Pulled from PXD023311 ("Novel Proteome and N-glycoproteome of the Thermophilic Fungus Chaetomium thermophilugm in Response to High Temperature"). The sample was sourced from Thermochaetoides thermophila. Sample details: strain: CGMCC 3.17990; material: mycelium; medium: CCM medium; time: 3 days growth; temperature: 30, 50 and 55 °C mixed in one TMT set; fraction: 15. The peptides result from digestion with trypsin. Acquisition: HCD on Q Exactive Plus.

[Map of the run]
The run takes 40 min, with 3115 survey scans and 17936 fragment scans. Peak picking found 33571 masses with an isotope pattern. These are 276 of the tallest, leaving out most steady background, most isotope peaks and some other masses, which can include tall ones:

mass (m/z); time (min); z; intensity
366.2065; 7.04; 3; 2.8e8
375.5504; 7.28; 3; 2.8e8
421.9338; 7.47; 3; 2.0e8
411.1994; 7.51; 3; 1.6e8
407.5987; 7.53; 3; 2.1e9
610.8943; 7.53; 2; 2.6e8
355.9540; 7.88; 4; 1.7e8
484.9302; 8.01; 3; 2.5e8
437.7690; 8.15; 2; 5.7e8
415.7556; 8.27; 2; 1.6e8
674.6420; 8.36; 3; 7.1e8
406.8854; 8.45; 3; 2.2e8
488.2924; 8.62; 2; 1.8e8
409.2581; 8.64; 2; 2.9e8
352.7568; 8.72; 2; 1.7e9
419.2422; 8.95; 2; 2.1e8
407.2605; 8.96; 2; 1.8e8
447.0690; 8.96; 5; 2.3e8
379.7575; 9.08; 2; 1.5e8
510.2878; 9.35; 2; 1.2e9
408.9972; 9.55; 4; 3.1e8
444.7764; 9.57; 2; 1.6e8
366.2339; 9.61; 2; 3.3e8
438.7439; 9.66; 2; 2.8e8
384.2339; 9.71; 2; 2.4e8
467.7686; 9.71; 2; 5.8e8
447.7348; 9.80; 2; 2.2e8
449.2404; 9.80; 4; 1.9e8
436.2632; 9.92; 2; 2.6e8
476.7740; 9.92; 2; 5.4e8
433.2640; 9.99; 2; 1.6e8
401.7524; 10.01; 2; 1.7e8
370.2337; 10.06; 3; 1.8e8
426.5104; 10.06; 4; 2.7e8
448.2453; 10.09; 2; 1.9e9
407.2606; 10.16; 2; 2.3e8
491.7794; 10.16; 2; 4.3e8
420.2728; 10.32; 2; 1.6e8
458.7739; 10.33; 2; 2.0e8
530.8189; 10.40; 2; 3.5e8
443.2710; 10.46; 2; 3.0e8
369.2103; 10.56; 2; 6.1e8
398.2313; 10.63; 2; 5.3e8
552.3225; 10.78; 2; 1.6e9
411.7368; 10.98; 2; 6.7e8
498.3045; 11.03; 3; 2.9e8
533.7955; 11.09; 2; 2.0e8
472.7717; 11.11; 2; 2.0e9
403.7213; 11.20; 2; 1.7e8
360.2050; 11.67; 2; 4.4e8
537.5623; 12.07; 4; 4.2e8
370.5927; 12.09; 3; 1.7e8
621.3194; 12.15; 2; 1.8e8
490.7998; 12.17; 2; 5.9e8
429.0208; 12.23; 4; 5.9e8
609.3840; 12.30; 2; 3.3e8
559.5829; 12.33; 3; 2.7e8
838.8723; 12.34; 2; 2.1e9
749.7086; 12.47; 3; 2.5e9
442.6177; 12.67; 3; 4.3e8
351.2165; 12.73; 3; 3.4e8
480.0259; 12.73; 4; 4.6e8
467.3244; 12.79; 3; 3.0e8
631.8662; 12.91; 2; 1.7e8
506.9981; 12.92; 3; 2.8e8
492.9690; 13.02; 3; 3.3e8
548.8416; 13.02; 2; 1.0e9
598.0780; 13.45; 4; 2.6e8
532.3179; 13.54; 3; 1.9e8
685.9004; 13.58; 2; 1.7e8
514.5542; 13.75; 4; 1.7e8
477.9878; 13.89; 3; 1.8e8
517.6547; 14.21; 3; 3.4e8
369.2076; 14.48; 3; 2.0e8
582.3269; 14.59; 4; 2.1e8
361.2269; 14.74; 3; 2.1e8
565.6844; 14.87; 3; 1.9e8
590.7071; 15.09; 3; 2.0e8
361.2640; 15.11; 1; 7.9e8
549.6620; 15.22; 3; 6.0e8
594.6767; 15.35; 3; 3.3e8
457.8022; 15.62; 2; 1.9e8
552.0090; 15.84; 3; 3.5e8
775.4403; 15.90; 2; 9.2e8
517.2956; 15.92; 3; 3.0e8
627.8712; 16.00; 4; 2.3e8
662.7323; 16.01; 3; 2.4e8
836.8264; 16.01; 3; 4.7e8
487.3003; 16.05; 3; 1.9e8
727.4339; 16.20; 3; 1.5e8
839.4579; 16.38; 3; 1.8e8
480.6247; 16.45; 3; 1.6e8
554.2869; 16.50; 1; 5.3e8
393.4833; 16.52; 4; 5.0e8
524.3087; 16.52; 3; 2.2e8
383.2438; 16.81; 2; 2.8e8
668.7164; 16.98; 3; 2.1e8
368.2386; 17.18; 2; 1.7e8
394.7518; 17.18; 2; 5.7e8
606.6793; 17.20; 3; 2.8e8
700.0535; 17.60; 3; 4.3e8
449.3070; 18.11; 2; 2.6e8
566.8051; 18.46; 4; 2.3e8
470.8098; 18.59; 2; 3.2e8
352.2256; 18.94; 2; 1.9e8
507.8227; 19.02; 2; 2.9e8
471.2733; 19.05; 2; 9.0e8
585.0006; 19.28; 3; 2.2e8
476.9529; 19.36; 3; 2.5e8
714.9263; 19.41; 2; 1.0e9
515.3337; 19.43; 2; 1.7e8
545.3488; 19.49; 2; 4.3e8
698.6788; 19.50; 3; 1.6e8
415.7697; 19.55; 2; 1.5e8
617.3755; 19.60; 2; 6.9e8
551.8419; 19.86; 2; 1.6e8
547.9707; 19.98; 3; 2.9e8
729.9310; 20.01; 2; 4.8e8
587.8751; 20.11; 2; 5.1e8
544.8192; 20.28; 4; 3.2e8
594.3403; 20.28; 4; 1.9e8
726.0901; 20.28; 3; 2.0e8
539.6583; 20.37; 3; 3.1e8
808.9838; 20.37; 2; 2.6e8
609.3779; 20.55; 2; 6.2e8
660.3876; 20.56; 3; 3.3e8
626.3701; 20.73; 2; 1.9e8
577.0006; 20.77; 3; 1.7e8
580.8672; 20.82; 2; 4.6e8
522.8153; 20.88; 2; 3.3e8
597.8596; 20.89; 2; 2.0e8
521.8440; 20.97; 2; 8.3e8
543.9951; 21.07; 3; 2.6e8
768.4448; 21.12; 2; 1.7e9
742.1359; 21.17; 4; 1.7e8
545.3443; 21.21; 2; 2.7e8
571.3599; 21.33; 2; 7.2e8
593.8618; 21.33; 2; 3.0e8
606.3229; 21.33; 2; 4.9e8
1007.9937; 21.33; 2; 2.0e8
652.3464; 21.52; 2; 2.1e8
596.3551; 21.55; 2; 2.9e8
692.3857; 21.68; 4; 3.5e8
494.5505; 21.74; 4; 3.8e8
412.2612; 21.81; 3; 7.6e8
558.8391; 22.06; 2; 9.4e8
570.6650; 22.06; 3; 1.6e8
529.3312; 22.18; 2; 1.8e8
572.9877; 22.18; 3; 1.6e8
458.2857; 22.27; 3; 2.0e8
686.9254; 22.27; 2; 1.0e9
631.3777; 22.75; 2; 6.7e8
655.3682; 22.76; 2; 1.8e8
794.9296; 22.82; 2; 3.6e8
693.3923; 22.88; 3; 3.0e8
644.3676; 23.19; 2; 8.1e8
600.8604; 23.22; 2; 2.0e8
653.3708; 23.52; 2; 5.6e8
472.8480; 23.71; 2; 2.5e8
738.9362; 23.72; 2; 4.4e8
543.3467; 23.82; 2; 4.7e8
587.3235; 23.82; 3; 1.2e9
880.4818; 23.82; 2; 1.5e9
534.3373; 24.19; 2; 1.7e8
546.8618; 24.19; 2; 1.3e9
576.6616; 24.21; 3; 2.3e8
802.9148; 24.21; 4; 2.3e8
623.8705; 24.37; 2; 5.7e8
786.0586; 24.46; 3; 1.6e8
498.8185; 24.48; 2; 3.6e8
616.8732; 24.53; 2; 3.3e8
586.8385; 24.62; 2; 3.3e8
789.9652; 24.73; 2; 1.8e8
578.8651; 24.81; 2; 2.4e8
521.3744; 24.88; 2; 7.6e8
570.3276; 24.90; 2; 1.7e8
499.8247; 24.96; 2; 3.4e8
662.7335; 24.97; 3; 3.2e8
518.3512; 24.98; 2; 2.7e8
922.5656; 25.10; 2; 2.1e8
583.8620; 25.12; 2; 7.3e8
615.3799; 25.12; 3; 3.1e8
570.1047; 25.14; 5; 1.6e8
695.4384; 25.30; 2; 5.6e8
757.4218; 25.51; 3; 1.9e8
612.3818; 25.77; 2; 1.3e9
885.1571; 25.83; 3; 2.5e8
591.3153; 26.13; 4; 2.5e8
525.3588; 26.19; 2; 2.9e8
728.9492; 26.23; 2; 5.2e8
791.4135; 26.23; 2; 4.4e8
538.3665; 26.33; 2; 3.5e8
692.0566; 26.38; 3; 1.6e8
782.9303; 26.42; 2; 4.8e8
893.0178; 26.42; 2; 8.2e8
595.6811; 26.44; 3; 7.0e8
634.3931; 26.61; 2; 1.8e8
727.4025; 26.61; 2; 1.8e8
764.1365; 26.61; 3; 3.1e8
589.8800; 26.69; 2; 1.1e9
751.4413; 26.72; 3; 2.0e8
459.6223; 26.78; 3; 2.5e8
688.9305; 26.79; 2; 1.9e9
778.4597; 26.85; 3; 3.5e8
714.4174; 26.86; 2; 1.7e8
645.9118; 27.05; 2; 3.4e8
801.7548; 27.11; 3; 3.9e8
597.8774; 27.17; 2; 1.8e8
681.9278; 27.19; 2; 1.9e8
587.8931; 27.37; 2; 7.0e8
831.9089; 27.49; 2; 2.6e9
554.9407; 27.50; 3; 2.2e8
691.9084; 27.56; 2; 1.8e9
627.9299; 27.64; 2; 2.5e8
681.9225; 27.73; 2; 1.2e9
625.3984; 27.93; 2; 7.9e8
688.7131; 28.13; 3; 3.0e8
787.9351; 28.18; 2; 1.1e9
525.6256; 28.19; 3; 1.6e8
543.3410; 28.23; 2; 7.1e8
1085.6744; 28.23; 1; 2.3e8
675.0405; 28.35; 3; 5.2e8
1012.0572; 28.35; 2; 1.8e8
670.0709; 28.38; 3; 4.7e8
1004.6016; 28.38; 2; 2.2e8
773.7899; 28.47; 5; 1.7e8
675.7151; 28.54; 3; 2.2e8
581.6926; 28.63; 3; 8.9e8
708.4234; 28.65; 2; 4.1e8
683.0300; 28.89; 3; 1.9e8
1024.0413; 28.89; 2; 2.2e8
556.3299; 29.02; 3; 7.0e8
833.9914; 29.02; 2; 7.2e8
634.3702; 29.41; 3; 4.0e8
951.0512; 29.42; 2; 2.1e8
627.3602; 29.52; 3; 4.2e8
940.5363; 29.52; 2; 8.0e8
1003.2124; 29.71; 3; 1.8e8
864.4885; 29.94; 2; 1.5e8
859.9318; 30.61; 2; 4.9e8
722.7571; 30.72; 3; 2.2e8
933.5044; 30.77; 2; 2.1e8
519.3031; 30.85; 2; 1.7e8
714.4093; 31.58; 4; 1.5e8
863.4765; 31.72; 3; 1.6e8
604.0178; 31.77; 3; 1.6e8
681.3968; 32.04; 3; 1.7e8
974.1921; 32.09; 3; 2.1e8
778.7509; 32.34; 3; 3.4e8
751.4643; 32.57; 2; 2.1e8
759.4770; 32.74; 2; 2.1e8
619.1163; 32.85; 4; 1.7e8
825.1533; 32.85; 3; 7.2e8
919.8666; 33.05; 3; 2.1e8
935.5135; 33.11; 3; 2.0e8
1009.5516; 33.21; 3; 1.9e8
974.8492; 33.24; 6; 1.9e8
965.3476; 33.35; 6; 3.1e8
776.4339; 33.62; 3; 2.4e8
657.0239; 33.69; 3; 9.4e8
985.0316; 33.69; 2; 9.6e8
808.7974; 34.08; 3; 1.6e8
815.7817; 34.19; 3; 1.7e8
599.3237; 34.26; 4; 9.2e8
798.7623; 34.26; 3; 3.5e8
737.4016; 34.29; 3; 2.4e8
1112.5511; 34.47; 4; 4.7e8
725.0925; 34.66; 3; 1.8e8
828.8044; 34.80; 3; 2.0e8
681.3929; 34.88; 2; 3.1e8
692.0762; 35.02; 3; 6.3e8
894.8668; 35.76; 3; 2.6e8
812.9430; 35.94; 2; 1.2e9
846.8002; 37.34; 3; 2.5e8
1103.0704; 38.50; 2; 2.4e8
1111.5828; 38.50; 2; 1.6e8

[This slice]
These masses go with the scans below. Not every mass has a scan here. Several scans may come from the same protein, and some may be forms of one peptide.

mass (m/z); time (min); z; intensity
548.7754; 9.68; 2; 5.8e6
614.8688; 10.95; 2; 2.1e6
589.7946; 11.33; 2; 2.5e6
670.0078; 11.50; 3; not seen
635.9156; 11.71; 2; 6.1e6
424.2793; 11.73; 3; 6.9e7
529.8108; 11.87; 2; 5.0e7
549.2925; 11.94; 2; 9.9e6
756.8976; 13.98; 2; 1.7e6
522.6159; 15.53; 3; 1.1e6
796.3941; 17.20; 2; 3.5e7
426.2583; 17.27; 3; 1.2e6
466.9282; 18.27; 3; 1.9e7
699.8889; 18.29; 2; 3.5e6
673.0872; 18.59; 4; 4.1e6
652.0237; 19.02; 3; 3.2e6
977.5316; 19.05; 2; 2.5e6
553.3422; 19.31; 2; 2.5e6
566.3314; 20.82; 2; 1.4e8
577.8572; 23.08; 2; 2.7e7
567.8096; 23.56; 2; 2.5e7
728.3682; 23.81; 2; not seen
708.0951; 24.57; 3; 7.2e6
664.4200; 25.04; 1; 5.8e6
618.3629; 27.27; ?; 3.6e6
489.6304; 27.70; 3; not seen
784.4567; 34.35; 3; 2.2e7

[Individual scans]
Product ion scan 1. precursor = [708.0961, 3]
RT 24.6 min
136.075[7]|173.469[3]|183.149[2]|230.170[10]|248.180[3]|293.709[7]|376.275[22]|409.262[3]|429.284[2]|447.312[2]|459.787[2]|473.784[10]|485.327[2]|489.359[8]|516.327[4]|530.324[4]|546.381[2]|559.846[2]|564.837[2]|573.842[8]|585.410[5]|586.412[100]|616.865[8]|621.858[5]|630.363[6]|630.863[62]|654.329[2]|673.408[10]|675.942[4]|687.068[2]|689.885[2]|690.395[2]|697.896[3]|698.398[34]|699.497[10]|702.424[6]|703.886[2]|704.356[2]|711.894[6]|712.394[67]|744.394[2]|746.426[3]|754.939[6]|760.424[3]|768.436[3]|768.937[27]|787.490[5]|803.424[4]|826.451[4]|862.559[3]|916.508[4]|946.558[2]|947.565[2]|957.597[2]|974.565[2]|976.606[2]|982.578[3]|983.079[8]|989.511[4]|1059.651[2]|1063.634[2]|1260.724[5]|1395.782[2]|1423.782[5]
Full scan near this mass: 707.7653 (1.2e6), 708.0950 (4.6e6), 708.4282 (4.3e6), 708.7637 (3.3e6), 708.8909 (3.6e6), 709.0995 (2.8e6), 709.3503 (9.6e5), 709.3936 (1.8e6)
Interpretation: [TMT6plex]-TK[TMT6plex]EELSNYIPIK[TMT6plex] (confidence 0.99)
From: non-specific serine/threonine protein kinase (CTHT_0061830, G0SFF2, Chaetomium thermophilum)
Peak assignments: 586.412: y3, 712.394: b8++, 630.863: b7++, 768.937: b9++, 376.275: y1, 699.497: y4, 473.784: b4++, 230.170: whole tag, 573.842: b6++, 489.359: y2, 293.709: y3++, 136.075: imm(Y), 702.424: p-NH3+++, 621.858: b7-H2O++, 1260.724: b7, 1423.782: b8, 530.324: b5++, 862.559: y5, 760.424: b9-NH3++, 409.262: b3++, 1395.782: a8, 1059.651: b5, 703.886: b8-NH3++, 1063.634: y7, 946.558: b4, 564.837: b6-H2O++, 976.606: y6

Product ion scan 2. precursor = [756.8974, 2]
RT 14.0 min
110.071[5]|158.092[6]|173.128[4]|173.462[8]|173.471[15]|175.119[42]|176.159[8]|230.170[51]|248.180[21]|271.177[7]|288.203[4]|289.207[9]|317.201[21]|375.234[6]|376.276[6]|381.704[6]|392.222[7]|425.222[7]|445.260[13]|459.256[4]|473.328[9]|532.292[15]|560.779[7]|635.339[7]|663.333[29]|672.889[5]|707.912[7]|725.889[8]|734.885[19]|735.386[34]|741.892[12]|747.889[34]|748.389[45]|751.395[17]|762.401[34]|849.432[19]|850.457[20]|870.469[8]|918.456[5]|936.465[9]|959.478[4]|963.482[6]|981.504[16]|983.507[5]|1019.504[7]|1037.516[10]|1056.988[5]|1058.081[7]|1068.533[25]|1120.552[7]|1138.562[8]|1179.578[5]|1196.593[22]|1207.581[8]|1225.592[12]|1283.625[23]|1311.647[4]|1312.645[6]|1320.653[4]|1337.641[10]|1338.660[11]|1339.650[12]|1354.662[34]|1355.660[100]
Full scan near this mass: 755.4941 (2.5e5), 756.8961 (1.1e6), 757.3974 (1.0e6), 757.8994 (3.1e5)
Interpretation: [TMT6plex]-SQSMVSSTTSLR (confidence 0.99)
From: Methyltransferase-like protein (CTHT_0004580, G0RXX0, Chaetomium thermophilum)
Peak assignments: 230.170: whole tag, 748.389: p-NH3++, 175.119: y1, 762.401: b5, 747.889: p-H2O++, 663.333: b4, 1068.533: y10, 1196.593: y11, 317.201: b1, 850.457: y8, 849.432: b6, 751.395: y7, 981.504: y9, 532.292: b3, 445.260: b2, 1225.592: b10, 1037.516: b8, 936.465: b7, 289.207: a1, 1207.581: b10-H2O, 1138.562: b9, 1019.504: b8-H2O, 635.339: a4, 1120.552: b9-H2O, 271.177: y2-NH3, 158.092: y1-NH3, 963.482: y9-H2O, 375.234: y3, 918.456: b7-H2O, 1320.653: b11-H2O, 459.256: y4-NH3, 288.203: y2

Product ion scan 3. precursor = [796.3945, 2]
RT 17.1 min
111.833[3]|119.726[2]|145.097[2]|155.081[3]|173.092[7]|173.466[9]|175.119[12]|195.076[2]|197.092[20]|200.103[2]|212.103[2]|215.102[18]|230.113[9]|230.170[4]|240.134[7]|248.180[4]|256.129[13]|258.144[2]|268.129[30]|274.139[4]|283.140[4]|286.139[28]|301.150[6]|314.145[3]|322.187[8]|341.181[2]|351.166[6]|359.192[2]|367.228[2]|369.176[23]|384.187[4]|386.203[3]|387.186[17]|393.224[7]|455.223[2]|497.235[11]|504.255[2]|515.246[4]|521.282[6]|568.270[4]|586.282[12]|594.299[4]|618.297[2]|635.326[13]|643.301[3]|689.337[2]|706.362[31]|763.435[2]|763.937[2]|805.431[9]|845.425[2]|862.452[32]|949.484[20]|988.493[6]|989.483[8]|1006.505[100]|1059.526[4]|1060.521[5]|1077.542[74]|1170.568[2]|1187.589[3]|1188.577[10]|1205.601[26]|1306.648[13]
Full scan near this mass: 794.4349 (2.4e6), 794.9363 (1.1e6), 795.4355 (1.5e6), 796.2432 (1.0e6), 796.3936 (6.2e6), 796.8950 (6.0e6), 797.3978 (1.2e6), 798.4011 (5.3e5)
Interpretation: [Acetyl]-ATATQAGSGVANQAFR (confidence 0.99)
From: T-complex protein 1 subunit delta (CTHT_0054460, G0SBR0, Chaetomium thermophilum)
Peak assignments: 1006.505: y10, 1077.542: y11, 862.452: y8, 706.362: y6, 268.129: b3-H2O, 286.139: b3, 1205.601: y12, 369.176: b4-H2O, 949.484: y9, 197.092: b2-H2O, 215.102: b2, 387.186: b4, 1306.648: y13, 256.129: int(TAT-H2O), 635.326: y5, 586.282: b6, 175.119: y1, 497.235: b5-H2O, 1188.577: y12-NH3, 805.431: y7, 230.113: int(TQ), 989.483: y10-NH3, 322.187: y2, 393.224: y3, 173.092: int(TA), 988.493: y10-H2O, 301.150: int(ATQ), 521.282: y4, 1060.521: y11-NH3, 283.140: int(ATQ-H2O), 274.139: int(TAT), 515.246: b5, 1059.526: y11-H2O, 594.299: y12-H2O++, 568.270: b6-H2O, 314.145: int(ANQ), 155.081: int(TA-H2O), 1187.589: y12-H2O, 643.301: b7, 212.103: int(TQ-H2O), 145.097: int(TA-CO), 359.192: a4, 258.144: a3, 618.297: y5-NH3, 200.103: int(QA), 504.255: y4-NH3, 845.425: y8-NH3

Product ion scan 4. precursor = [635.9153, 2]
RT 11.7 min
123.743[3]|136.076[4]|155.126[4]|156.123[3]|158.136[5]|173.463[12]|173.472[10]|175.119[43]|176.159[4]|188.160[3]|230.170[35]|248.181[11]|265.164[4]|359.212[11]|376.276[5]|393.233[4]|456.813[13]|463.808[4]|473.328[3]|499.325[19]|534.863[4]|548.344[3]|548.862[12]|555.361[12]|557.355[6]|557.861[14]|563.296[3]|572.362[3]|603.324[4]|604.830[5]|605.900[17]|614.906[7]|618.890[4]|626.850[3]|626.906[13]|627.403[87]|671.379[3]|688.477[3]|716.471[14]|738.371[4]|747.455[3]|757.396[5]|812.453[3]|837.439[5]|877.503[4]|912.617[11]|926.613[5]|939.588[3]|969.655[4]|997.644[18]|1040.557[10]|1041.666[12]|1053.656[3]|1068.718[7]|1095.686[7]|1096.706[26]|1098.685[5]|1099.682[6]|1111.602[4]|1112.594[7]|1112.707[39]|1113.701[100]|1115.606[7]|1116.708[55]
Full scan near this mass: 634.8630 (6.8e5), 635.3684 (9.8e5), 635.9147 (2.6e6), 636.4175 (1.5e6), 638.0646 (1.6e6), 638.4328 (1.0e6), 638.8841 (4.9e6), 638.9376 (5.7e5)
Interpretation: [TMT6plex]-EK[TMT6plex]PLAVR (confidence 0.75)
From: T-complex protein 1 subunit delta (CTHT_0054460, G0SBR0, Chaetomium thermophilum), if the peptide is right
Peak assignments: 627.403: p-NH3++, 175.119: y1, 230.170: whole tag, 1096.706: b6, 499.325: b5++, 997.644: b5, 716.471: b2, 456.813: y6++, 626.906: p-H2O++, 555.361: y5, 548.862: b6++, 359.212: b1, 912.617: y6, 1068.718: a6, 926.613: b4, 969.655: a5, 463.808: b4++, 688.477: a2

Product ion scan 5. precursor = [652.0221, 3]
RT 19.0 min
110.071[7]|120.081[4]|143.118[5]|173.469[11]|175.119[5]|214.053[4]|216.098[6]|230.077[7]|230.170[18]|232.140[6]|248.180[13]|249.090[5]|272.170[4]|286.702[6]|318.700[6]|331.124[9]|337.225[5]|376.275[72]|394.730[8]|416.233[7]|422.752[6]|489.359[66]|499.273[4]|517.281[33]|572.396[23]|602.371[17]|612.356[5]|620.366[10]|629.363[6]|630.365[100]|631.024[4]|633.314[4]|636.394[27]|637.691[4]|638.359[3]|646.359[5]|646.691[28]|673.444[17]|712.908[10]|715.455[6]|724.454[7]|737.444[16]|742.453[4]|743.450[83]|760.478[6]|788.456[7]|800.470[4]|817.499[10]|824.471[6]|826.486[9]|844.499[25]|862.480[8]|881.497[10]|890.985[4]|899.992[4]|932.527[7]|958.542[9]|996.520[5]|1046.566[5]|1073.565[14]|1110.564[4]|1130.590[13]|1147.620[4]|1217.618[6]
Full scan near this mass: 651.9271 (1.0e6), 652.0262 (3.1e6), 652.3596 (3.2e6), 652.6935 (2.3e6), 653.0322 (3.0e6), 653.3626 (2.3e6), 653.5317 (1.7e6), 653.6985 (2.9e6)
Interpretation: [TMT6plex]-GETIITNDGSTM[Oxidation]LK[TMT6plex] (confidence 0.99)
From: T-complex protein 1 subunit delta (CTHT_0054460, G0SBR0, Chaetomium thermophilum)
Peak assignments: 630.365: b4, 743.450: b5, 376.275: y1, 489.359: y2, 517.281: b3, 636.394: y3, 844.499: b6, 572.396: y3-CH4SO, 230.170: whole tag, 602.371: a4, 673.444: y4-CH4SO, 737.444: y4, 1073.565: b8, 1130.590: b9, 881.497: y6, 817.499: y6-CH4SO, 958.542: b7, 826.486: b6-H2O, 331.124: int(TND), 416.233: b2, 932.527: y7-CH4SO, 230.077: int(ND), 286.702: y3-CH4SO++, 318.700: y3++, 715.455: a5, 1217.618: b10, 216.098: int(TN), 760.478: y5-CH4SO, 824.471: y5, 1046.566: y8-CH4SO, 249.090: int(TM[Oxidation]), 996.520: y7, 612.356: b4-H2O, 499.273: b3-H2O, 1110.564: y8, 1147.620: y9-CH4SO

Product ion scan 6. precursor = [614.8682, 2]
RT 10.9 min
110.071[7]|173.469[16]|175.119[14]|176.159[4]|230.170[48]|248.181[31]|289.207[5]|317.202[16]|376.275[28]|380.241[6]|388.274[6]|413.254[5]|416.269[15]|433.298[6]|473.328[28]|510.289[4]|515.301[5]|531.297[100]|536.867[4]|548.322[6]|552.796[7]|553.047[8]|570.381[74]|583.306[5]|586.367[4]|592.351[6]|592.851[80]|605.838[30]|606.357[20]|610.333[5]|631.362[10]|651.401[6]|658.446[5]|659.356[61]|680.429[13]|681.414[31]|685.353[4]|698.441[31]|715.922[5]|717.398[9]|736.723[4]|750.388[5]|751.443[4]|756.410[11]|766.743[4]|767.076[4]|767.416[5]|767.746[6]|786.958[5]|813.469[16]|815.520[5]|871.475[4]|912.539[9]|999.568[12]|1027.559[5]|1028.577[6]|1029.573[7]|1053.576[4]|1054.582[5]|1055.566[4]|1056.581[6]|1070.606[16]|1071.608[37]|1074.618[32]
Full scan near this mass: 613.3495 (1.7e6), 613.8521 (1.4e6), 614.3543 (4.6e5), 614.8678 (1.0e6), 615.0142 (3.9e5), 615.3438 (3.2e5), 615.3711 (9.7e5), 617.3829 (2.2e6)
Interpretation: [TMT6plex]-SVDQPPK[TMT6plex] (confidence 0.99)
From: Mitochondrial import inner membrane translocase subunit tim23 (CTHT_0024480, G0S5E1, Chaetomium thermophilum)
Peak assignments: 531.297: b3, 570.381: y3, 659.356: b4, 230.170: whole tag, 698.441: y4, 681.414: y4-NH3, 376.275: y1, 473.328: y2, 606.357: p-NH3++, 317.202: b1, 813.469: y5, 416.269: b2, 680.429: y4-H2O, 756.410: b5, 631.362: a4, 912.539: y6, 388.274: a2, 289.207: a1

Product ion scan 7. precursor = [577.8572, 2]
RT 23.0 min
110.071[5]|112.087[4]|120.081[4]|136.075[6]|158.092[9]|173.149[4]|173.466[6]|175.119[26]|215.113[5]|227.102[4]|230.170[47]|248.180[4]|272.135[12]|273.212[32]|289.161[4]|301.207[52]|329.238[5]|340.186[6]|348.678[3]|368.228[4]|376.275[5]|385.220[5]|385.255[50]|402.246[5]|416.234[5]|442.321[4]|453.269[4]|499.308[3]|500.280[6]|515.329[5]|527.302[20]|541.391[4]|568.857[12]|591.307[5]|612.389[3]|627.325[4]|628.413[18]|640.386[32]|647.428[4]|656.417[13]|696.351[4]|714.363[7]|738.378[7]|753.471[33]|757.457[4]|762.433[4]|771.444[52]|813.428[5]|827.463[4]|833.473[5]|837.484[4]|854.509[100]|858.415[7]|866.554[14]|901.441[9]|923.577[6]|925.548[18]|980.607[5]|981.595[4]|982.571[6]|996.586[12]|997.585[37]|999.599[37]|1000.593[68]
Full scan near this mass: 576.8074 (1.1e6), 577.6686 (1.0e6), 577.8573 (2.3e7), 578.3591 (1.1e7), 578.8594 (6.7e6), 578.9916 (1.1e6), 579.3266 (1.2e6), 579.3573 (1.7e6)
Interpretation: [TMT6plex]-APEILLGGR (confidence 0.99)
From: Cyclin-dependent kinase 1 (CTHT_0041820, G0SAC8, Chaetomium thermophilum)
Peak assignments: 854.509: y8, 301.207: b1, 230.170: whole tag, 753.471: b5, 640.386: b4, 273.212: a1, 175.119: y1, 527.302: b3, 628.413: y6, 866.554: b6, 272.135: y3-NH3, 568.857: p-H2O++, 158.092: y1-NH3, 923.577: b7, 340.186: int(PEI), 515.329: y5, 385.220: y4-NH3, 402.246: y4, 215.113: y2-NH3, 757.457: y7, 453.269: int(PEIL), 112.087: imm(R-NH3), 227.102: int(PE), 837.484: y8-NH3, 289.161: y3, 612.389: a4, 499.308: a3
Likely interfering peptide: [TMT6plex]-VLVDDPLR, 2+, precursor 578.35. Ions: 385.255: y3, 442.321: b2, 500.280: y4, 541.391: b3, 656.417: b4, 771.444: b5, 827.463: y7

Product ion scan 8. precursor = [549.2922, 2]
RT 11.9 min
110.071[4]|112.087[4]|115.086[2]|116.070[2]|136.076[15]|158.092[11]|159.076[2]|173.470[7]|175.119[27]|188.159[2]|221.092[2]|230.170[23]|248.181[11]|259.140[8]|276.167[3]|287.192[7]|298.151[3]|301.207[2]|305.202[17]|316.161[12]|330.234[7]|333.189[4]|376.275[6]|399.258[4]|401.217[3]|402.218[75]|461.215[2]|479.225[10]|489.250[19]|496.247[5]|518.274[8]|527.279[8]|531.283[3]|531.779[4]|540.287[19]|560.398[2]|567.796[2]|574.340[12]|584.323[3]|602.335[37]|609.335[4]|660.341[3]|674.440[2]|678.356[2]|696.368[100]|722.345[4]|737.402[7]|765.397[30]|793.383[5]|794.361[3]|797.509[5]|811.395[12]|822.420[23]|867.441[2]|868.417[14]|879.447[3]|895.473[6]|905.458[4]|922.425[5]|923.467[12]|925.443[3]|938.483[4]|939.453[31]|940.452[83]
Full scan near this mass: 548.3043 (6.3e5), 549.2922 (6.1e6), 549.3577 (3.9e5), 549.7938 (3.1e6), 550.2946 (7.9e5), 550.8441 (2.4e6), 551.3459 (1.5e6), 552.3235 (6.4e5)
Interpretation: [TMT6plex]-GN[Deamidated]SIYGTR (confidence 0.99)
From: Carbohydrate esterase family 16 protein (CTHT_0038570, G0S8M1, Chaetomium thermophilum)
Peak assignments: 696.368: y6, 402.218: b2, 602.335: b4, 765.397: b5, 175.119: y1, 822.420: b6, 230.170: whole tag, 540.287: p-H2O++, 489.250: b3, 136.076: imm(Y), 574.340: a4, 316.161: y3-NH3, 811.395: y7, 923.467: b7, 158.092: y1-NH3, 479.225: y4-NH3, 259.140: y2-NH3, 737.402: a5, 287.192: b1, 895.473: a7, 793.383: y7-H2O, 496.247: y4, 905.458: b7-H2O, 333.189: y3, 609.335: y5, 112.087: imm(R-NH3), 794.361: y7-NH3, 276.167: y2, 584.323: b4-H2O, 159.076: int(GT), 221.092: int(YG), 678.356: y6-H2O

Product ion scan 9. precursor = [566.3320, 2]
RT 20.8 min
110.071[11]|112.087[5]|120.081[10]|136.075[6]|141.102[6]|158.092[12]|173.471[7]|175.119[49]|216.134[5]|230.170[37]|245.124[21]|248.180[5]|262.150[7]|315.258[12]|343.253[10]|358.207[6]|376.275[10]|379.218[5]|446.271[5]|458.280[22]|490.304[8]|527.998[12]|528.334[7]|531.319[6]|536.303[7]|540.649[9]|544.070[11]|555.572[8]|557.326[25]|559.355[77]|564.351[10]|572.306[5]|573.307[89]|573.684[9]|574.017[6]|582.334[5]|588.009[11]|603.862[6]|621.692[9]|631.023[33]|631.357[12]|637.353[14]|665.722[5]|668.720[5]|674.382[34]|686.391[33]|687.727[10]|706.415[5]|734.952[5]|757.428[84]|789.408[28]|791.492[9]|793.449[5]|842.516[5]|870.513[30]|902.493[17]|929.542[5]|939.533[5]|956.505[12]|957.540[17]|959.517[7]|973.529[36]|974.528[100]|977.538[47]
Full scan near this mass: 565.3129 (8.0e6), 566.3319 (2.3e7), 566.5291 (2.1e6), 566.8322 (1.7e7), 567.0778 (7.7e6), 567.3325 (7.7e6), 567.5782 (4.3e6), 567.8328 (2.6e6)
Interpretation: [TMT6plex]-IDDIALSR (confidence 0.99)
From: T-complex protein 1 subunit delta (CTHT_0054460, G0SBR0, Chaetomium thermophilum)
Peak assignments: 573.307: b3, 757.428: b5, 559.355: y5, 175.119: y1, 230.170: whole tag, 674.382: y6, 686.391: b4, 870.513: b6, 789.408: y7, 557.326: p-H2O++, 458.280: b2, 245.124: y2-NH3, 957.540: b7, 315.258: a1, 158.092: y1-NH3, 343.253: b1, 262.150: y2, 358.207: y3-NH3, 939.533: b7-H2O, 112.087: imm(R-NH3), 446.271: y4, 842.516: a6

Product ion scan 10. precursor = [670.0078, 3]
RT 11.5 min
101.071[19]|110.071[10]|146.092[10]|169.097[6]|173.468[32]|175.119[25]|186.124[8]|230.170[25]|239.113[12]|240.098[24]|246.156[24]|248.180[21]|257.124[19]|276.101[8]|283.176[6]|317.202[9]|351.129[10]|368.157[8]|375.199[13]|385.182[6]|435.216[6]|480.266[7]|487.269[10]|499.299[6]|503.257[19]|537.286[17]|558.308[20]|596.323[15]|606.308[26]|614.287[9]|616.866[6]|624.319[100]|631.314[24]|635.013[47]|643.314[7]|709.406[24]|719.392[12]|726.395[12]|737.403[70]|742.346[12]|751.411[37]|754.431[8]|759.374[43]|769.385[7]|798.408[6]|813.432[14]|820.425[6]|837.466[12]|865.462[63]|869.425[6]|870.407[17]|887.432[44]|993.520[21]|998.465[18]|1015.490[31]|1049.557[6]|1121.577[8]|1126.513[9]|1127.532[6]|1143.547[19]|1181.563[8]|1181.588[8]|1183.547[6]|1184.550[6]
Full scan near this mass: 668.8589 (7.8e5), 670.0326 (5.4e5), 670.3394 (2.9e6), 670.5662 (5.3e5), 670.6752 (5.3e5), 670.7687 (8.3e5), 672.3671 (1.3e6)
Interpretation: [TMT6plex]-SYGSLQQQQQQQEAR (confidence 0.99)
From: Putative oxysterol binding protein (CTHT_0051110, G0SDA8, Chaetomium thermophilum)
Peak assignments: 624.319: b4, 737.403: b5, 865.462: b6, 887.432: y7, 759.374: y6, 1015.490: y8, 606.308: b4-H2O, 175.119: y1, 230.170: whole tag, 709.406: a5, 631.314: y5, 246.156: y2, 993.520: b7, 101.071: imm(Q), 1143.547: y9, 503.257: y4, 257.124: int(QQ), 998.465: y8-NH3, 537.286: b3, 870.407: y7-NH3, 596.323: a4, 375.199: y3, 742.346: y6-NH3, 719.392: b5-H2O, 837.466: a6, 1126.513: y9-NH3, 614.287: y5-NH3, 317.202: b1, 1121.577: b8, 480.266: b2, 869.425: y7-H2O, 435.216: y7-H2O++, 385.182: int(QQQ)

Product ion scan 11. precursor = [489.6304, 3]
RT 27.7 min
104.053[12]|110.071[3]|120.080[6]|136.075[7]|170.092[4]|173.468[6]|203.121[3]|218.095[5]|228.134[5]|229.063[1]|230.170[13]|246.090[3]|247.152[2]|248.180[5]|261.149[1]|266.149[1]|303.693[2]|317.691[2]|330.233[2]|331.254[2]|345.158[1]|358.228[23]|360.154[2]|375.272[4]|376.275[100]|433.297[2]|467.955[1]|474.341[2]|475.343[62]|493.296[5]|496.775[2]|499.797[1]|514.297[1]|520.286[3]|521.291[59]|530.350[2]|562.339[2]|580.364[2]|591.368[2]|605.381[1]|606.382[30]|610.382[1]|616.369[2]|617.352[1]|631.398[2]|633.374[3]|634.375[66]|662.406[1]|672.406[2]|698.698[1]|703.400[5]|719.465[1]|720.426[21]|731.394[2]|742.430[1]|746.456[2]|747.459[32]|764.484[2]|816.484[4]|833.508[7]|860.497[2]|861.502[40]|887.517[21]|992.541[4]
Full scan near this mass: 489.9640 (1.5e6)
Interpretation: [TMT6plex]-QYLLNMVK[TMT6plex] (confidence 0.99)
From: T-complex protein 1 subunit delta (CTHT_0054460, G0SBR0, Chaetomium thermophilum)
Peak assignments: 376.275: y1, 634.375: b3, 475.343: y2, 521.291: b2, 861.502: b5, 747.459: b4, 606.382: y3, 358.228: b1, 720.426: y4, 230.170: whole tag, 104.053: imm(M), 136.075: imm(Y), 833.508: y5, 703.400: y4-NH3, 493.296: a2, 218.095: int(NM-CO), 228.134: int(LN), 992.541: b6, 816.484: y5-NH3, 246.090: int(NM), 616.369: b3-H2O, 303.693: y3++, 330.233: a1, 719.465: a4, 617.352: b3-NH3, 345.158: int(NMV)

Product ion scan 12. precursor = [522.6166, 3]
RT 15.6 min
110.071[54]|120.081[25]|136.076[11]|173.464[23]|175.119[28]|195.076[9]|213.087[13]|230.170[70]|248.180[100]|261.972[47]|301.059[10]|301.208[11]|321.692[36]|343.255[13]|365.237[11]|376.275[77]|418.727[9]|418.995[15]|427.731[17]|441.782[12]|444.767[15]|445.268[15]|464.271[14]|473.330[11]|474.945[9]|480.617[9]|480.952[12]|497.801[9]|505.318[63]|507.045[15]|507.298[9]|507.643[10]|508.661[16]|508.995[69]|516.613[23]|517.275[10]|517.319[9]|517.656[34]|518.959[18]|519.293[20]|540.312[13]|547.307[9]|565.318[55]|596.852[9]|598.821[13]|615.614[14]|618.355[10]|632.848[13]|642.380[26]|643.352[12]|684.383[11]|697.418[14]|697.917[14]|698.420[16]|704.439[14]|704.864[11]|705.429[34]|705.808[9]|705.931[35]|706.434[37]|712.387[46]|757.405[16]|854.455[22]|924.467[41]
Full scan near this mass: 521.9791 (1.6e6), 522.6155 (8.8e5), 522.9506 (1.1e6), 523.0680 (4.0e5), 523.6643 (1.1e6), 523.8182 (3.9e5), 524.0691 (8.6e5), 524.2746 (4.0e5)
Interpretation: [TMT6plex]-AYTFPDHEK[TMT6plex] (confidence 0.99)
From: Putative oxysterol binding protein (CTHT_0051110, G0SDA8, Chaetomium thermophilum)
Peak assignments: 376.275: y1, 230.170: whole tag, 505.318: y2, 565.318: b3, 110.071: imm(H), 712.387: b4, 924.467: b6, 321.692: y3++, 642.380: y3, 120.081: imm(F), 516.613: p-H2O+++, 854.455: y5, 427.731: y5++, 757.405: y4, 464.271: b2, 136.076: imm(Y), 301.208: b1, 418.727: y5-H2O++, 547.307: b3-H2O

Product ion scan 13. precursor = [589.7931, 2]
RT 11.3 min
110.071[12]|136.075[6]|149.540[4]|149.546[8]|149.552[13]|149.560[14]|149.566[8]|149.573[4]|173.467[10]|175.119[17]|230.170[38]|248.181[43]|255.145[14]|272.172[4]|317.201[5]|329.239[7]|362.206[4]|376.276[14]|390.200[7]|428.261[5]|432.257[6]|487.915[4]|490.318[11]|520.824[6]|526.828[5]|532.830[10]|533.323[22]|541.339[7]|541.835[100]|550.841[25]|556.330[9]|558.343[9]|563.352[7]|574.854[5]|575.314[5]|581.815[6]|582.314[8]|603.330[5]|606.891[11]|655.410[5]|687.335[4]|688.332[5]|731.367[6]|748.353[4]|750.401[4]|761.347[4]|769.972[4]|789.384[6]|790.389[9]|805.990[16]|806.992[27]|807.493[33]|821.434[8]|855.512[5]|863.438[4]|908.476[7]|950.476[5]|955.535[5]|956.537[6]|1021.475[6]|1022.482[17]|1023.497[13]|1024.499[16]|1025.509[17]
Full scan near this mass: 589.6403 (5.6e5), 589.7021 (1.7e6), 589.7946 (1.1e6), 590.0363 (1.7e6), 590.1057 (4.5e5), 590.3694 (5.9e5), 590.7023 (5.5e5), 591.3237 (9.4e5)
Interpretation: [TMT6plex]-C[Carbamidomethyl]PEAYGPR (confidence 0.90)
From: non-specific serine/threonine protein kinase (CTHT_0061830, G0SFF2, Chaetomium thermophilum)
Peak assignments: 230.170: whole tag, 175.119: y1, 255.145: y2-NH3, 390.200: b1, 789.384: y7, 136.075: imm(Y), 687.335: b4, 272.172: y2, 362.206: a1

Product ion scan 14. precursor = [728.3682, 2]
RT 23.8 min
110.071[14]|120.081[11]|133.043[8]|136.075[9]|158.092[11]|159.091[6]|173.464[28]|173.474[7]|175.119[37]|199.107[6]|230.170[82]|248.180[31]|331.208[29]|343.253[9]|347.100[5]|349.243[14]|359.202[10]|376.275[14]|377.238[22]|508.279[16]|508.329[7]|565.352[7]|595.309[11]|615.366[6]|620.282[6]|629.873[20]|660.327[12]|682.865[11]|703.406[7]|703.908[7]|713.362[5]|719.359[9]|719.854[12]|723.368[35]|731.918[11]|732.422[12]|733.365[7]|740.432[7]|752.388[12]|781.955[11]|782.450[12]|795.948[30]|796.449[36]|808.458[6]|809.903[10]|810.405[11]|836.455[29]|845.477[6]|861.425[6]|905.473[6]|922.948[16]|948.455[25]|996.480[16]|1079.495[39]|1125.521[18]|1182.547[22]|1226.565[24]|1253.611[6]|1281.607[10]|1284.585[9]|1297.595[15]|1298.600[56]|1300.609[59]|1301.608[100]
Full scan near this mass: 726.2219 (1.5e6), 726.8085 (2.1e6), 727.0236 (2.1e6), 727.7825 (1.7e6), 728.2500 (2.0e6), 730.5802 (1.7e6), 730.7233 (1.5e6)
Interpretation: [TMT6plex]-FMSQLC[Carbamidomethyl]EGVR (confidence 0.99)
From: Cyclin-dependent kinase 1 (CTHT_0041820, G0SAC8, Chaetomium thermophilum)
Peak assignments: 230.170: whole tag, 1079.495: y9, 175.119: y1, 723.368: b4, 331.208: y3, 836.455: b5, 948.455: y8, 377.238: b1, 1182.547: b8, 1125.521: b7, 508.279: b2, 996.480: b6, 349.243: a1, 719.854: p-NH3++, 158.092: y1-NH3, 595.309: b3, 120.081: imm(F), 1281.607: b9, 719.359: p-H2O++, 133.043: imm(C(cam)), 733.365: y6, 861.425: y7, 808.458: a5, 620.282: y5, 347.100: int(C[Carbamidomethyl]EG)

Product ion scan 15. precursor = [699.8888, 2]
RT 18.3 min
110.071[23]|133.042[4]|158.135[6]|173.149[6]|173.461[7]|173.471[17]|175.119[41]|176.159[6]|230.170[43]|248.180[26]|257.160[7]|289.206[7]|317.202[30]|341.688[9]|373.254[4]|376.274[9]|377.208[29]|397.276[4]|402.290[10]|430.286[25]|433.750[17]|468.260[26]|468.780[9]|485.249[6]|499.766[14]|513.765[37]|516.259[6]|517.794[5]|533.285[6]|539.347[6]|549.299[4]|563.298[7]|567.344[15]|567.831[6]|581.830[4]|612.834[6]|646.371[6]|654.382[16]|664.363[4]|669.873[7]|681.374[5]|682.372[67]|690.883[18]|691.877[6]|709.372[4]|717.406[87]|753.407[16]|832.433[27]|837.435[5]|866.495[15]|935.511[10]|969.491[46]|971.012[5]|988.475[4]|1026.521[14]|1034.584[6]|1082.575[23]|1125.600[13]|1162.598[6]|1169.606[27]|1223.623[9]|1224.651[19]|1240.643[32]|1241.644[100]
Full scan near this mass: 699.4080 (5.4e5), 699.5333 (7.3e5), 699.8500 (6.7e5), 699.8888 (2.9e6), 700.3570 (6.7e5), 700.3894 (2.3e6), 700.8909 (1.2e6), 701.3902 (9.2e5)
Interpretation: [TMT6plex]-SLHDALC[Carbamidomethyl]VVR (confidence 0.99)
From: T-complex protein 1 subunit delta (CTHT_0054460, G0SBR0, Chaetomium thermophilum)
Peak assignments: 717.406: y6, 682.372: b4, 969.491: y8, 230.170: whole tag, 175.119: y1, 513.765: b7++, 317.202: b1, 377.208: b5++, 832.433: y7, 430.286: b2, 1082.575: y9, 110.071: imm(H), 1224.651: b9, 690.883: p-H2O++, 433.750: b6++, 753.407: b5, 567.344: b3, 866.495: b6, 1026.521: b7, 1125.600: b8, 402.290: a2, 563.298: b8++, 257.160: y2-NH3, 289.206: a1, 646.371: y5, 533.285: y4, 485.249: y8++, 539.347: a3, 516.259: y4-NH3, 612.834: b9++, 373.254: y3, 133.042: imm(C(cam)), 664.363: b4-H2O

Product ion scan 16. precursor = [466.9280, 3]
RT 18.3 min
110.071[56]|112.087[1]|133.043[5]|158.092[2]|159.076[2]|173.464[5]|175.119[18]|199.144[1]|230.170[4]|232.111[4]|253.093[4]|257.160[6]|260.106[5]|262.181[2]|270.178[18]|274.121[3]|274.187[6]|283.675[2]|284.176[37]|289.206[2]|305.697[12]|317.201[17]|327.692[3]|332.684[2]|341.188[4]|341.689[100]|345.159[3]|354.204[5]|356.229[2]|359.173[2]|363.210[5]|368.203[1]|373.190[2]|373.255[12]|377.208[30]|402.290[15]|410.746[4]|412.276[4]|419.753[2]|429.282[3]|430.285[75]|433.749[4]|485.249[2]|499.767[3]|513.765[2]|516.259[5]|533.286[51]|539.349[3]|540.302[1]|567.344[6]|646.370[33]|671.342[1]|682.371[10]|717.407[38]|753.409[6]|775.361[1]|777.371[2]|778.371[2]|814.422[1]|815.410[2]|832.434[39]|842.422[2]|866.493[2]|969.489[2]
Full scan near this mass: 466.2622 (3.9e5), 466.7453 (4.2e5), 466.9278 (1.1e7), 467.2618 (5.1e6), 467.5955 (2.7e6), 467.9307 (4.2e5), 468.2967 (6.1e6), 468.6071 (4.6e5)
Same neutral mass as scan 15, in a different charge state and at about the same time. The peaks in common include that scan's y1, y3, y4, y5, y6, y7, y8 and y8++.
Interpretation: [TMT6plex]-SLHDALC[Carbamidomethyl]VVR (confidence 0.99)
From: T-complex protein 1 subunit delta (CTHT_0054460, G0SBR0, Chaetomium thermophilum)
Peak assignments: 341.689: b4++, 430.285: b2, 110.071: imm(H), 533.286: y4, 832.434: y7, 717.407: y6, 284.176: b3++, 646.370: y5, 377.208: b5++, 175.119: y1, 317.201: b1, 402.290: a2, 373.255: y3, 682.371: b4, 753.409: b5, 274.187: y2, 257.160: y2-NH3, 567.344: b3, 260.106: int(C[Carbamidomethyl]V), 133.043: imm(C(cam)), 516.259: y4-NH3, 232.111: int(C[Carbamidomethyl]V-CO), 412.276: b2-H2O, 433.749: b6++, 253.093: int(HD), 230.170: whole tag, 345.159: int(ALC[Carbamidomethyl]), 274.121: int(LC[Carbamidomethyl]), 539.349: a3, 866.493: b6, 158.092: y1-NH3, 356.229: y3-NH3, 513.765: b7++, 289.206: a1, 485.249: y8++, 969.489: y8, 332.684: b4-H2O++, 815.410: y7-NH3, 373.190: int(LC[Carbamidomethyl]V), 359.173: int(C[Carbamidomethyl]VV), 368.203: b5-H2O++, 814.422: y7-H2O, 112.087: imm(R-NH3), 199.144: int(VV)

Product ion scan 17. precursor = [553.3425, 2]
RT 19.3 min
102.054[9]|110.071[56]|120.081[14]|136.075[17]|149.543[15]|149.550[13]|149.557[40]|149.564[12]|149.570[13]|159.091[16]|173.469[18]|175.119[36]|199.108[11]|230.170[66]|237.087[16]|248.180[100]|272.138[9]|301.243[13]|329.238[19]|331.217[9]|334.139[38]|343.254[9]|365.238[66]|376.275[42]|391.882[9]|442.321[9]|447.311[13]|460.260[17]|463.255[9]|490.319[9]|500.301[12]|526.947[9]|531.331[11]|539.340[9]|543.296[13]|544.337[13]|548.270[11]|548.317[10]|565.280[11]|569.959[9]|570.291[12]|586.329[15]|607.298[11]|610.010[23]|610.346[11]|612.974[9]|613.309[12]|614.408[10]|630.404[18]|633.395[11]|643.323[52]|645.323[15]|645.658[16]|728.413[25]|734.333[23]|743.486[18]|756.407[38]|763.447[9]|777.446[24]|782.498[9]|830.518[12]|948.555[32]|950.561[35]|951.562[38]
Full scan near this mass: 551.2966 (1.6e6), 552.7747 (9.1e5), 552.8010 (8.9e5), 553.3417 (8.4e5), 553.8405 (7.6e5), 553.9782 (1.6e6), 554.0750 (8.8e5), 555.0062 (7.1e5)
Interpretation: [TMT6plex]-VLSTLSTR (confidence 0.80)
From: Uncharacterized protein (CTHT_0055840, G0SC41, Chaetomium thermophilum), if the peptide is right
Peak assignments: 230.170: whole tag, 175.119: y1, 777.446: y7, 329.238: b1, 743.486: b5, 630.404: b4, 544.337: p-H2O++, 301.243: a1, 830.518: b6, 442.321: b2

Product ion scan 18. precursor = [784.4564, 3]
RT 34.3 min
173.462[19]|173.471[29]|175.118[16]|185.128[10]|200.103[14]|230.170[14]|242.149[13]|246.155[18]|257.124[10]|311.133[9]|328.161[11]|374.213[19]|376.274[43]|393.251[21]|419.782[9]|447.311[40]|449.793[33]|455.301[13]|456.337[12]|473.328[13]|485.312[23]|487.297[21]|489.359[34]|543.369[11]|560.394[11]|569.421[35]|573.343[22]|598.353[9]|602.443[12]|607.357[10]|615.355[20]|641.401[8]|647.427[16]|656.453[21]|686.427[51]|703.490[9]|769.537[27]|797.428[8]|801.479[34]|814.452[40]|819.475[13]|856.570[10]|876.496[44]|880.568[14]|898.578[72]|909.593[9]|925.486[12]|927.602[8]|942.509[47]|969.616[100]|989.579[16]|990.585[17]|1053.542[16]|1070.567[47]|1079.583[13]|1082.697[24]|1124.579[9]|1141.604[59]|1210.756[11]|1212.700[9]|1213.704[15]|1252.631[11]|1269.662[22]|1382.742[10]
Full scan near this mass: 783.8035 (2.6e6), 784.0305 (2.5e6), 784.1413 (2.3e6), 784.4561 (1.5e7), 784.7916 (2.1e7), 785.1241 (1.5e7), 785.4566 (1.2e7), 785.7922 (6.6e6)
Interpretation: [TMT6plex]-LTELVLALQAQQQAQLQAR (confidence 0.99)
From: Calcium channel YVC1-like C-terminal transmembrane domain-containing protein (CTHT_0036450, G0S7D3, Chaetomium thermophilum)
Peak assignments: 969.616: b7, 898.578: b6, 1141.604: y10, 686.427: b4, 942.509: y8, 1070.567: y9, 814.452: y7, 1082.697: b8, 573.343: b3, 1269.662: y11, 487.297: y4, 615.355: y5, 374.213: y3, 246.155: y2, 175.118: y1, 1053.542: y9-NH3, 230.170: whole tag, 200.103: int(QA), 880.568: b6-H2O, 242.149: int(LQ), 925.486: y8-NH3, 1210.756: b9, 328.161: int(QAQ), 1252.631: y11-NH3, 1382.742: y12, 257.124: int(QQ), 185.128: int(LA), 1124.579: y10-NH3, 797.428: y7-NH3

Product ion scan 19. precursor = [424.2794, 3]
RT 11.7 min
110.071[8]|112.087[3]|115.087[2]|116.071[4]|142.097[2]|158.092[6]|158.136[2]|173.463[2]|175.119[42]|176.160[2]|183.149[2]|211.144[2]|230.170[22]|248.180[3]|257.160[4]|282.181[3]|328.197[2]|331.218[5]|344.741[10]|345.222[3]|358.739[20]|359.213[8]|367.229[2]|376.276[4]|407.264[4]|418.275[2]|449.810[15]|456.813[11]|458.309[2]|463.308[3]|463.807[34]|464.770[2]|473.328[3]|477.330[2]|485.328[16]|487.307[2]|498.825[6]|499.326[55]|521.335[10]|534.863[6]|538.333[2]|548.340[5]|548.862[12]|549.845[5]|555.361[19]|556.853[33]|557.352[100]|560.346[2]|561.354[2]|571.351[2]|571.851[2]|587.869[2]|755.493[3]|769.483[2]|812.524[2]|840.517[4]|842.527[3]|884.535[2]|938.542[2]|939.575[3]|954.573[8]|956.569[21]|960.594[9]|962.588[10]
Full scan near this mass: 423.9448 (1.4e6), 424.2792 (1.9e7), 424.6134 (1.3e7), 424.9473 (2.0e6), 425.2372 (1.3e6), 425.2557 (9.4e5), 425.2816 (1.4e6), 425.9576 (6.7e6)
Interpretation: [TMT6plex]-EK[TMT6plex]PLAVR (confidence 0.99)
From: T-complex protein 1 subunit delta (CTHT_0054460, G0SBR0, Chaetomium thermophilum)
Peak assignments: 499.326: b5++, 175.119: y1, 463.807: b4++, 230.170: whole tag, 358.739: b2++, 555.361: y5, 548.862: b6++, 456.813: y6++, 359.213: b1, 158.092: y1-NH3, 331.218: a1, 407.264: b3++, 257.160: y2-NH3, 345.222: y3, 282.181: int(PLA), 112.087: imm(R-NH3), 458.309: y4, 418.275: p-H2O+++, 328.197: y3-NH3, 538.333: y5-NH3

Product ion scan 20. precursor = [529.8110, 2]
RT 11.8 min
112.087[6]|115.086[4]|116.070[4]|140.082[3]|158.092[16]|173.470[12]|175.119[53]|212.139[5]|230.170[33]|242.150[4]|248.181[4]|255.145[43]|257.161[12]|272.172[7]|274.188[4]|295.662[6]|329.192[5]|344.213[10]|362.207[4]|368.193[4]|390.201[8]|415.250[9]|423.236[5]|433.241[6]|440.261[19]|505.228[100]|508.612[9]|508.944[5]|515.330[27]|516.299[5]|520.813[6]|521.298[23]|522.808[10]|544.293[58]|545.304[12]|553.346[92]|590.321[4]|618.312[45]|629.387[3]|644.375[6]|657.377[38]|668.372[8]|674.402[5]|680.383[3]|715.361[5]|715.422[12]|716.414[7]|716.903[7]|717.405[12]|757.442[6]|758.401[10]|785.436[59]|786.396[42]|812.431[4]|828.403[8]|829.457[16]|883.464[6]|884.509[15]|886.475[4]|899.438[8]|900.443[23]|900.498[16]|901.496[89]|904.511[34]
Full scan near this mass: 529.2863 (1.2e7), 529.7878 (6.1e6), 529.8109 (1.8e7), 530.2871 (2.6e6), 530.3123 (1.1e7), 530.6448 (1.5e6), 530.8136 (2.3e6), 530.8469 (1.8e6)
Interpretation: [TMT6plex]-NAELQVR (confidence 0.99)
From: Putative oxysterol binding protein (CTHT_0051110, G0SDA8, Chaetomium thermophilum)
Peak assignments: 785.436: b5, 544.293: b3, 175.119: y1, 657.377: b4, 230.170: whole tag, 515.330: y4, 521.298: p-NH3++, 158.092: y1-NH3, 884.509: b6, 257.161: y2-NH3, 344.213: b1, 415.250: b2, 757.442: a5, 644.375: y5, 112.087: imm(R-NH3), 516.299: a3, 274.188: y2, 629.387: a4
Likely interfering peptide: [TMT6plex]-C[Carbamidomethyl]DIPAPR, 2+, precursor 529.29. Ions: 272.172: y2, 440.261: y4, 505.228: b2, 553.346: y5, 618.312: b3, 668.372: y6, 715.361: b4

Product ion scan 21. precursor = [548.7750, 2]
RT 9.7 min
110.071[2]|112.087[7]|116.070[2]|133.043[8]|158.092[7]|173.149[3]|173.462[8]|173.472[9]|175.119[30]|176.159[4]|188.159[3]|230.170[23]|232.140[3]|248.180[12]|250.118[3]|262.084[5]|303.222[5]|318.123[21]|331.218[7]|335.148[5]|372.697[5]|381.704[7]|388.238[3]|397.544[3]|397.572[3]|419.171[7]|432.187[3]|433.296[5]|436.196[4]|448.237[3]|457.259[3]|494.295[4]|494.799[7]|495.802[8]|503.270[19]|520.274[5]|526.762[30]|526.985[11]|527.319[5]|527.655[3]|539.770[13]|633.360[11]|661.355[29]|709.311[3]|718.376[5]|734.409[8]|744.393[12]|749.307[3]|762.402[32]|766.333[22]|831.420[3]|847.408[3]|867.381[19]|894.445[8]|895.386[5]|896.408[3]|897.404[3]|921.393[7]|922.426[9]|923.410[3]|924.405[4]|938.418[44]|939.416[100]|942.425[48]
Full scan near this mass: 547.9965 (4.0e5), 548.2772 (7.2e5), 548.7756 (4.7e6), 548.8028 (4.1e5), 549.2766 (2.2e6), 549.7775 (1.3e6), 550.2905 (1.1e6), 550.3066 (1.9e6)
Interpretation: [TMT6plex]-TGC[Carbamidomethyl]LTC[Carbamidomethyl]R (confidence 0.99)
From: Acetyltransferase-like protein (CTHT_0045110, G0S9A3, Chaetomium thermophilum)
Peak assignments: 762.402: b5, 175.119: y1, 661.355: b4, 230.170: whole tag, 766.333: y6, 318.123: y2-NH3, 539.770: p-H2O++, 744.393: b5-H2O, 633.360: a4, 922.426: b6, 133.043: imm(C(cam)), 734.409: a5, 419.171: y3-NH3, 331.218: b1, 112.087: imm(R-NH3), 158.092: y1-NH3, 520.274: a3, 303.222: a1, 335.148: y2, 436.196: y3, 709.311: y5, 432.187: int(GC[Carbamidomethyl]LT), 388.238: b2, 749.307: y6-NH3

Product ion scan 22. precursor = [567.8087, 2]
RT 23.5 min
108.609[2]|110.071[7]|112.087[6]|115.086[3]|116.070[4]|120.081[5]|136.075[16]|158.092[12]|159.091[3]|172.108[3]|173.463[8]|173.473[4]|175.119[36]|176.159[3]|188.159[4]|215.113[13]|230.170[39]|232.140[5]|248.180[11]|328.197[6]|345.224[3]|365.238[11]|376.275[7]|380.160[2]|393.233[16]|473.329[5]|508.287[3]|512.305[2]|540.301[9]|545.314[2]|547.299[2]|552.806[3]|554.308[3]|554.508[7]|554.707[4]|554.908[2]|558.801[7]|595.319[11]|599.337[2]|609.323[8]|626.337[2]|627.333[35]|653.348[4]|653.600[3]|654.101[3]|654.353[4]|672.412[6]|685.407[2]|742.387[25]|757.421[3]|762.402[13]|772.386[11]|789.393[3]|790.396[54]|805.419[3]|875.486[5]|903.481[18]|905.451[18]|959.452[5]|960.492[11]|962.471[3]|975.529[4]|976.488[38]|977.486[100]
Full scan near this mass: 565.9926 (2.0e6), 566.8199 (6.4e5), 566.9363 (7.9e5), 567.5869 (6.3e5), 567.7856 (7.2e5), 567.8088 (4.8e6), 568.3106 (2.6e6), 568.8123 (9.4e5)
Interpretation: [TMT6plex]-YFSYIGR (confidence 0.99)
From: Carbohydrate esterase family 16 protein (CTHT_0038570, G0S8M1, Chaetomium thermophilum)
Peak assignments: 790.396: b4, 230.170: whole tag, 175.119: y1, 627.333: b3, 742.387: y6, 903.481: b5, 393.233: b1, 136.075: imm(Y), 762.402: a4, 215.113: y2-NH3, 158.092: y1-NH3, 960.492: b6, 595.319: y5, 365.238: a1, 772.386: b4-H2O, 540.301: b2, 609.323: b3-H2O, 558.801: p-H2O++, 328.197: y3-NH3, 112.087: imm(R-NH3), 120.081: imm(F), 232.140: y2, 875.486: a5, 345.224: y3, 508.287: y4, 512.305: a2, 599.337: a3

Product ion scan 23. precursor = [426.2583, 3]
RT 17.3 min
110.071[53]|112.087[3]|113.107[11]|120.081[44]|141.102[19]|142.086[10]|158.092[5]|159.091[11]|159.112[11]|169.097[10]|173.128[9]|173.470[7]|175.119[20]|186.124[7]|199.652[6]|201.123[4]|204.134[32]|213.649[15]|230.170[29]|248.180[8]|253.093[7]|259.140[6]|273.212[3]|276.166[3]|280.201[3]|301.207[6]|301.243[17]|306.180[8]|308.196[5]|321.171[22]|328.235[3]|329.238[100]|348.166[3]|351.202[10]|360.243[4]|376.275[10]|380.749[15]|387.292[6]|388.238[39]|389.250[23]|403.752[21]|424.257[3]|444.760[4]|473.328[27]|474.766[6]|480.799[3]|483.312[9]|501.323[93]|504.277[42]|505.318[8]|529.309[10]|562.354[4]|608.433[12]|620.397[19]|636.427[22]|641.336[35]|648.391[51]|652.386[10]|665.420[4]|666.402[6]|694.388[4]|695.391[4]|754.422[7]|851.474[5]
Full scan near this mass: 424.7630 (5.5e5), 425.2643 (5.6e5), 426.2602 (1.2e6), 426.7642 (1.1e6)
Interpretation: [TMT6plex]-VPPLHDLTR (confidence 0.99)
From: Acetyltransferase-like protein (CTHT_0045110, G0S9A3, Chaetomium thermophilum)
Peak assignments: 329.238: b1, 110.071: imm(H), 504.277: y4, 641.336: y5, 230.170: whole tag, 389.250: y3, 321.171: y5++, 636.427: b4, 175.119: y1, 301.243: a1, 608.433: a4, 754.422: y6, 186.124: y3-H2O++, 474.766: y8++, 259.140: y2-NH3, 158.092: y1-NH3, 851.474: y7, 308.196: int(PPL), 444.760: b6++, 112.087: imm(R-NH3), 276.166: y2

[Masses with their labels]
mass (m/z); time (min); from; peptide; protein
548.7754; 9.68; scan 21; [TMT6plex]-TGC[Carbamidomethyl]LTC[Carbamidomethyl]R; Acetyltransferase-like protein (G0S9A3)
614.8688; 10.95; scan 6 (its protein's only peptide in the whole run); [TMT6plex]-SVDQPPK[TMT6plex]; Mitochondrial import inner membrane translocase subunit tim23 (G0S5E1) (rests on one peptide)
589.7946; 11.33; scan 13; [TMT6plex]-C[Carbamidomethyl]PEAYGPR; non-specific serine/threonine protein kinase (G0SFF2)
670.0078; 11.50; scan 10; [TMT6plex]-SYGSLQQQQQQQEAR; Putative oxysterol binding protein (G0SDA8)
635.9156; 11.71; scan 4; [TMT6plex]-EK[TMT6plex]PLAVR (uncertain); T-complex protein 1 subunit delta (G0SBR0), if the peptide is right
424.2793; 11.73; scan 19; [TMT6plex]-EK[TMT6plex]PLAVR; T-complex protein 1 subunit delta (G0SBR0)
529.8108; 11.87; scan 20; [TMT6plex]-NAELQVR; Putative oxysterol binding protein (G0SDA8)
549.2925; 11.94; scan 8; [TMT6plex]-GN[Deamidated]SIYGTR; Carbohydrate esterase family 16 protein (G0S8M1)
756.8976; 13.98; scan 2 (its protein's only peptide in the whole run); [TMT6plex]-SQSMVSSTTSLR; Methyltransferase-like protein (G0RXX0) (rests on one peptide)
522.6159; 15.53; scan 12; [TMT6plex]-AYTFPDHEK[TMT6plex]; Putative oxysterol binding protein (G0SDA8)
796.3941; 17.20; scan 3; [Acetyl]-ATATQAGSGVANQAFR; T-complex protein 1 subunit delta (G0SBR0)
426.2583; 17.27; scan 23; [TMT6plex]-VPPLHDLTR; Acetyltransferase-like protein (G0S9A3)
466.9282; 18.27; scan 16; [TMT6plex]-SLHDALC[Carbamidomethyl]VVR; T-complex protein 1 subunit delta (G0SBR0)
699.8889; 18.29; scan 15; [TMT6plex]-SLHDALC[Carbamidomethyl]VVR; T-complex protein 1 subunit delta (G0SBR0)
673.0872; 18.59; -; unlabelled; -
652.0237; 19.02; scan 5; [TMT6plex]-GETIITNDGSTM[Oxidation]LK[TMT6plex]; T-complex protein 1 subunit delta (G0SBR0)
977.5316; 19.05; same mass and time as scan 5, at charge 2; [TMT6plex]-GETIITNDGSTM[Oxidation]LK[TMT6plex]; T-complex protein 1 subunit delta (G0SBR0)
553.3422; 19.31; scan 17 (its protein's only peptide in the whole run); [TMT6plex]-VLSTLSTR (uncertain); Uncharacterized protein (G0SC41), if the peptide is right (rests on one peptide)
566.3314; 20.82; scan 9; [TMT6plex]-IDDIALSR; T-complex protein 1 subunit delta (G0SBR0)
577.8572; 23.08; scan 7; [TMT6plex]-APEILLGGR; Cyclin-dependent kinase 1 (G0SAC8)
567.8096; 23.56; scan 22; [TMT6plex]-YFSYIGR; Carbohydrate esterase family 16 protein (G0S8M1)
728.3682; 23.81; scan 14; [TMT6plex]-FMSQLC[Carbamidomethyl]EGVR; Cyclin-dependent kinase 1 (G0SAC8)
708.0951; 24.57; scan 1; [TMT6plex]-TK[TMT6plex]EELSNYIPIK[TMT6plex]; non-specific serine/threonine protein kinase (G0SFF2)
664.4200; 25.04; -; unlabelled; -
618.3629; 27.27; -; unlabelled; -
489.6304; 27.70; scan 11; [TMT6plex]-QYLLNMVK[TMT6plex]; T-complex protein 1 subunit delta (G0SBR0)
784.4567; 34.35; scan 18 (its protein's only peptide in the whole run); [TMT6plex]-LTELVLALQAQQQAQLQAR; Calcium channel YVC1-like C-terminal transmembrane domain-containing protein (G0S7D3) (rests on one peptide)

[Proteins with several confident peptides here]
- Scans 1 and 13: 2 peptides of non-specific serine/threonine protein kinase (CTHT_0061830, G0SFF2, Chaetomium thermophilum). These scans cover residues 16-23 and 89-100 of its 488 residues.
- Scans 3, 5, 9, 11, 15, 16 and 19: 6 peptides of T-complex protein 1 subunit delta (CTHT_0054460, G0SBR0, Chaetomium thermophilum). These scans cover residues 2-17, 44-50, 82-95, 299-306, 421-430 and 550-557 of its 557 residues. Scan 4 may belong here too.
- Scans 7 and 14: 2 peptides of Cyclin-dependent kinase 1 (CTHT_0041820, G0SAC8, Chaetomium thermophilum). These scans cover residues 128-137 and 191-199 of its 320 residues.
- Scans 8 and 22: 2 peptides of Carbohydrate esterase family 16 protein (CTHT_0038570, G0S8M1, Chaetomium thermophilum). These scans cover residues 113-119 and 350-357 of its 359 residues.
- Scans 10, 12 and 20: 3 peptides of Putative oxysterol binding protein (CTHT_0051110, G0SDA8, Chaetomium thermophilum). These scans cover residues 497-511, 1250-1258 and 2028-2034 of its 2394 residues.
- Scans 21 and 23: 2 peptides of Acetyltransferase-like protein (CTHT_0045110, G0S9A3, Chaetomium thermophilum). These scans cover residues 182-188 and 359-367 of its 653 residues.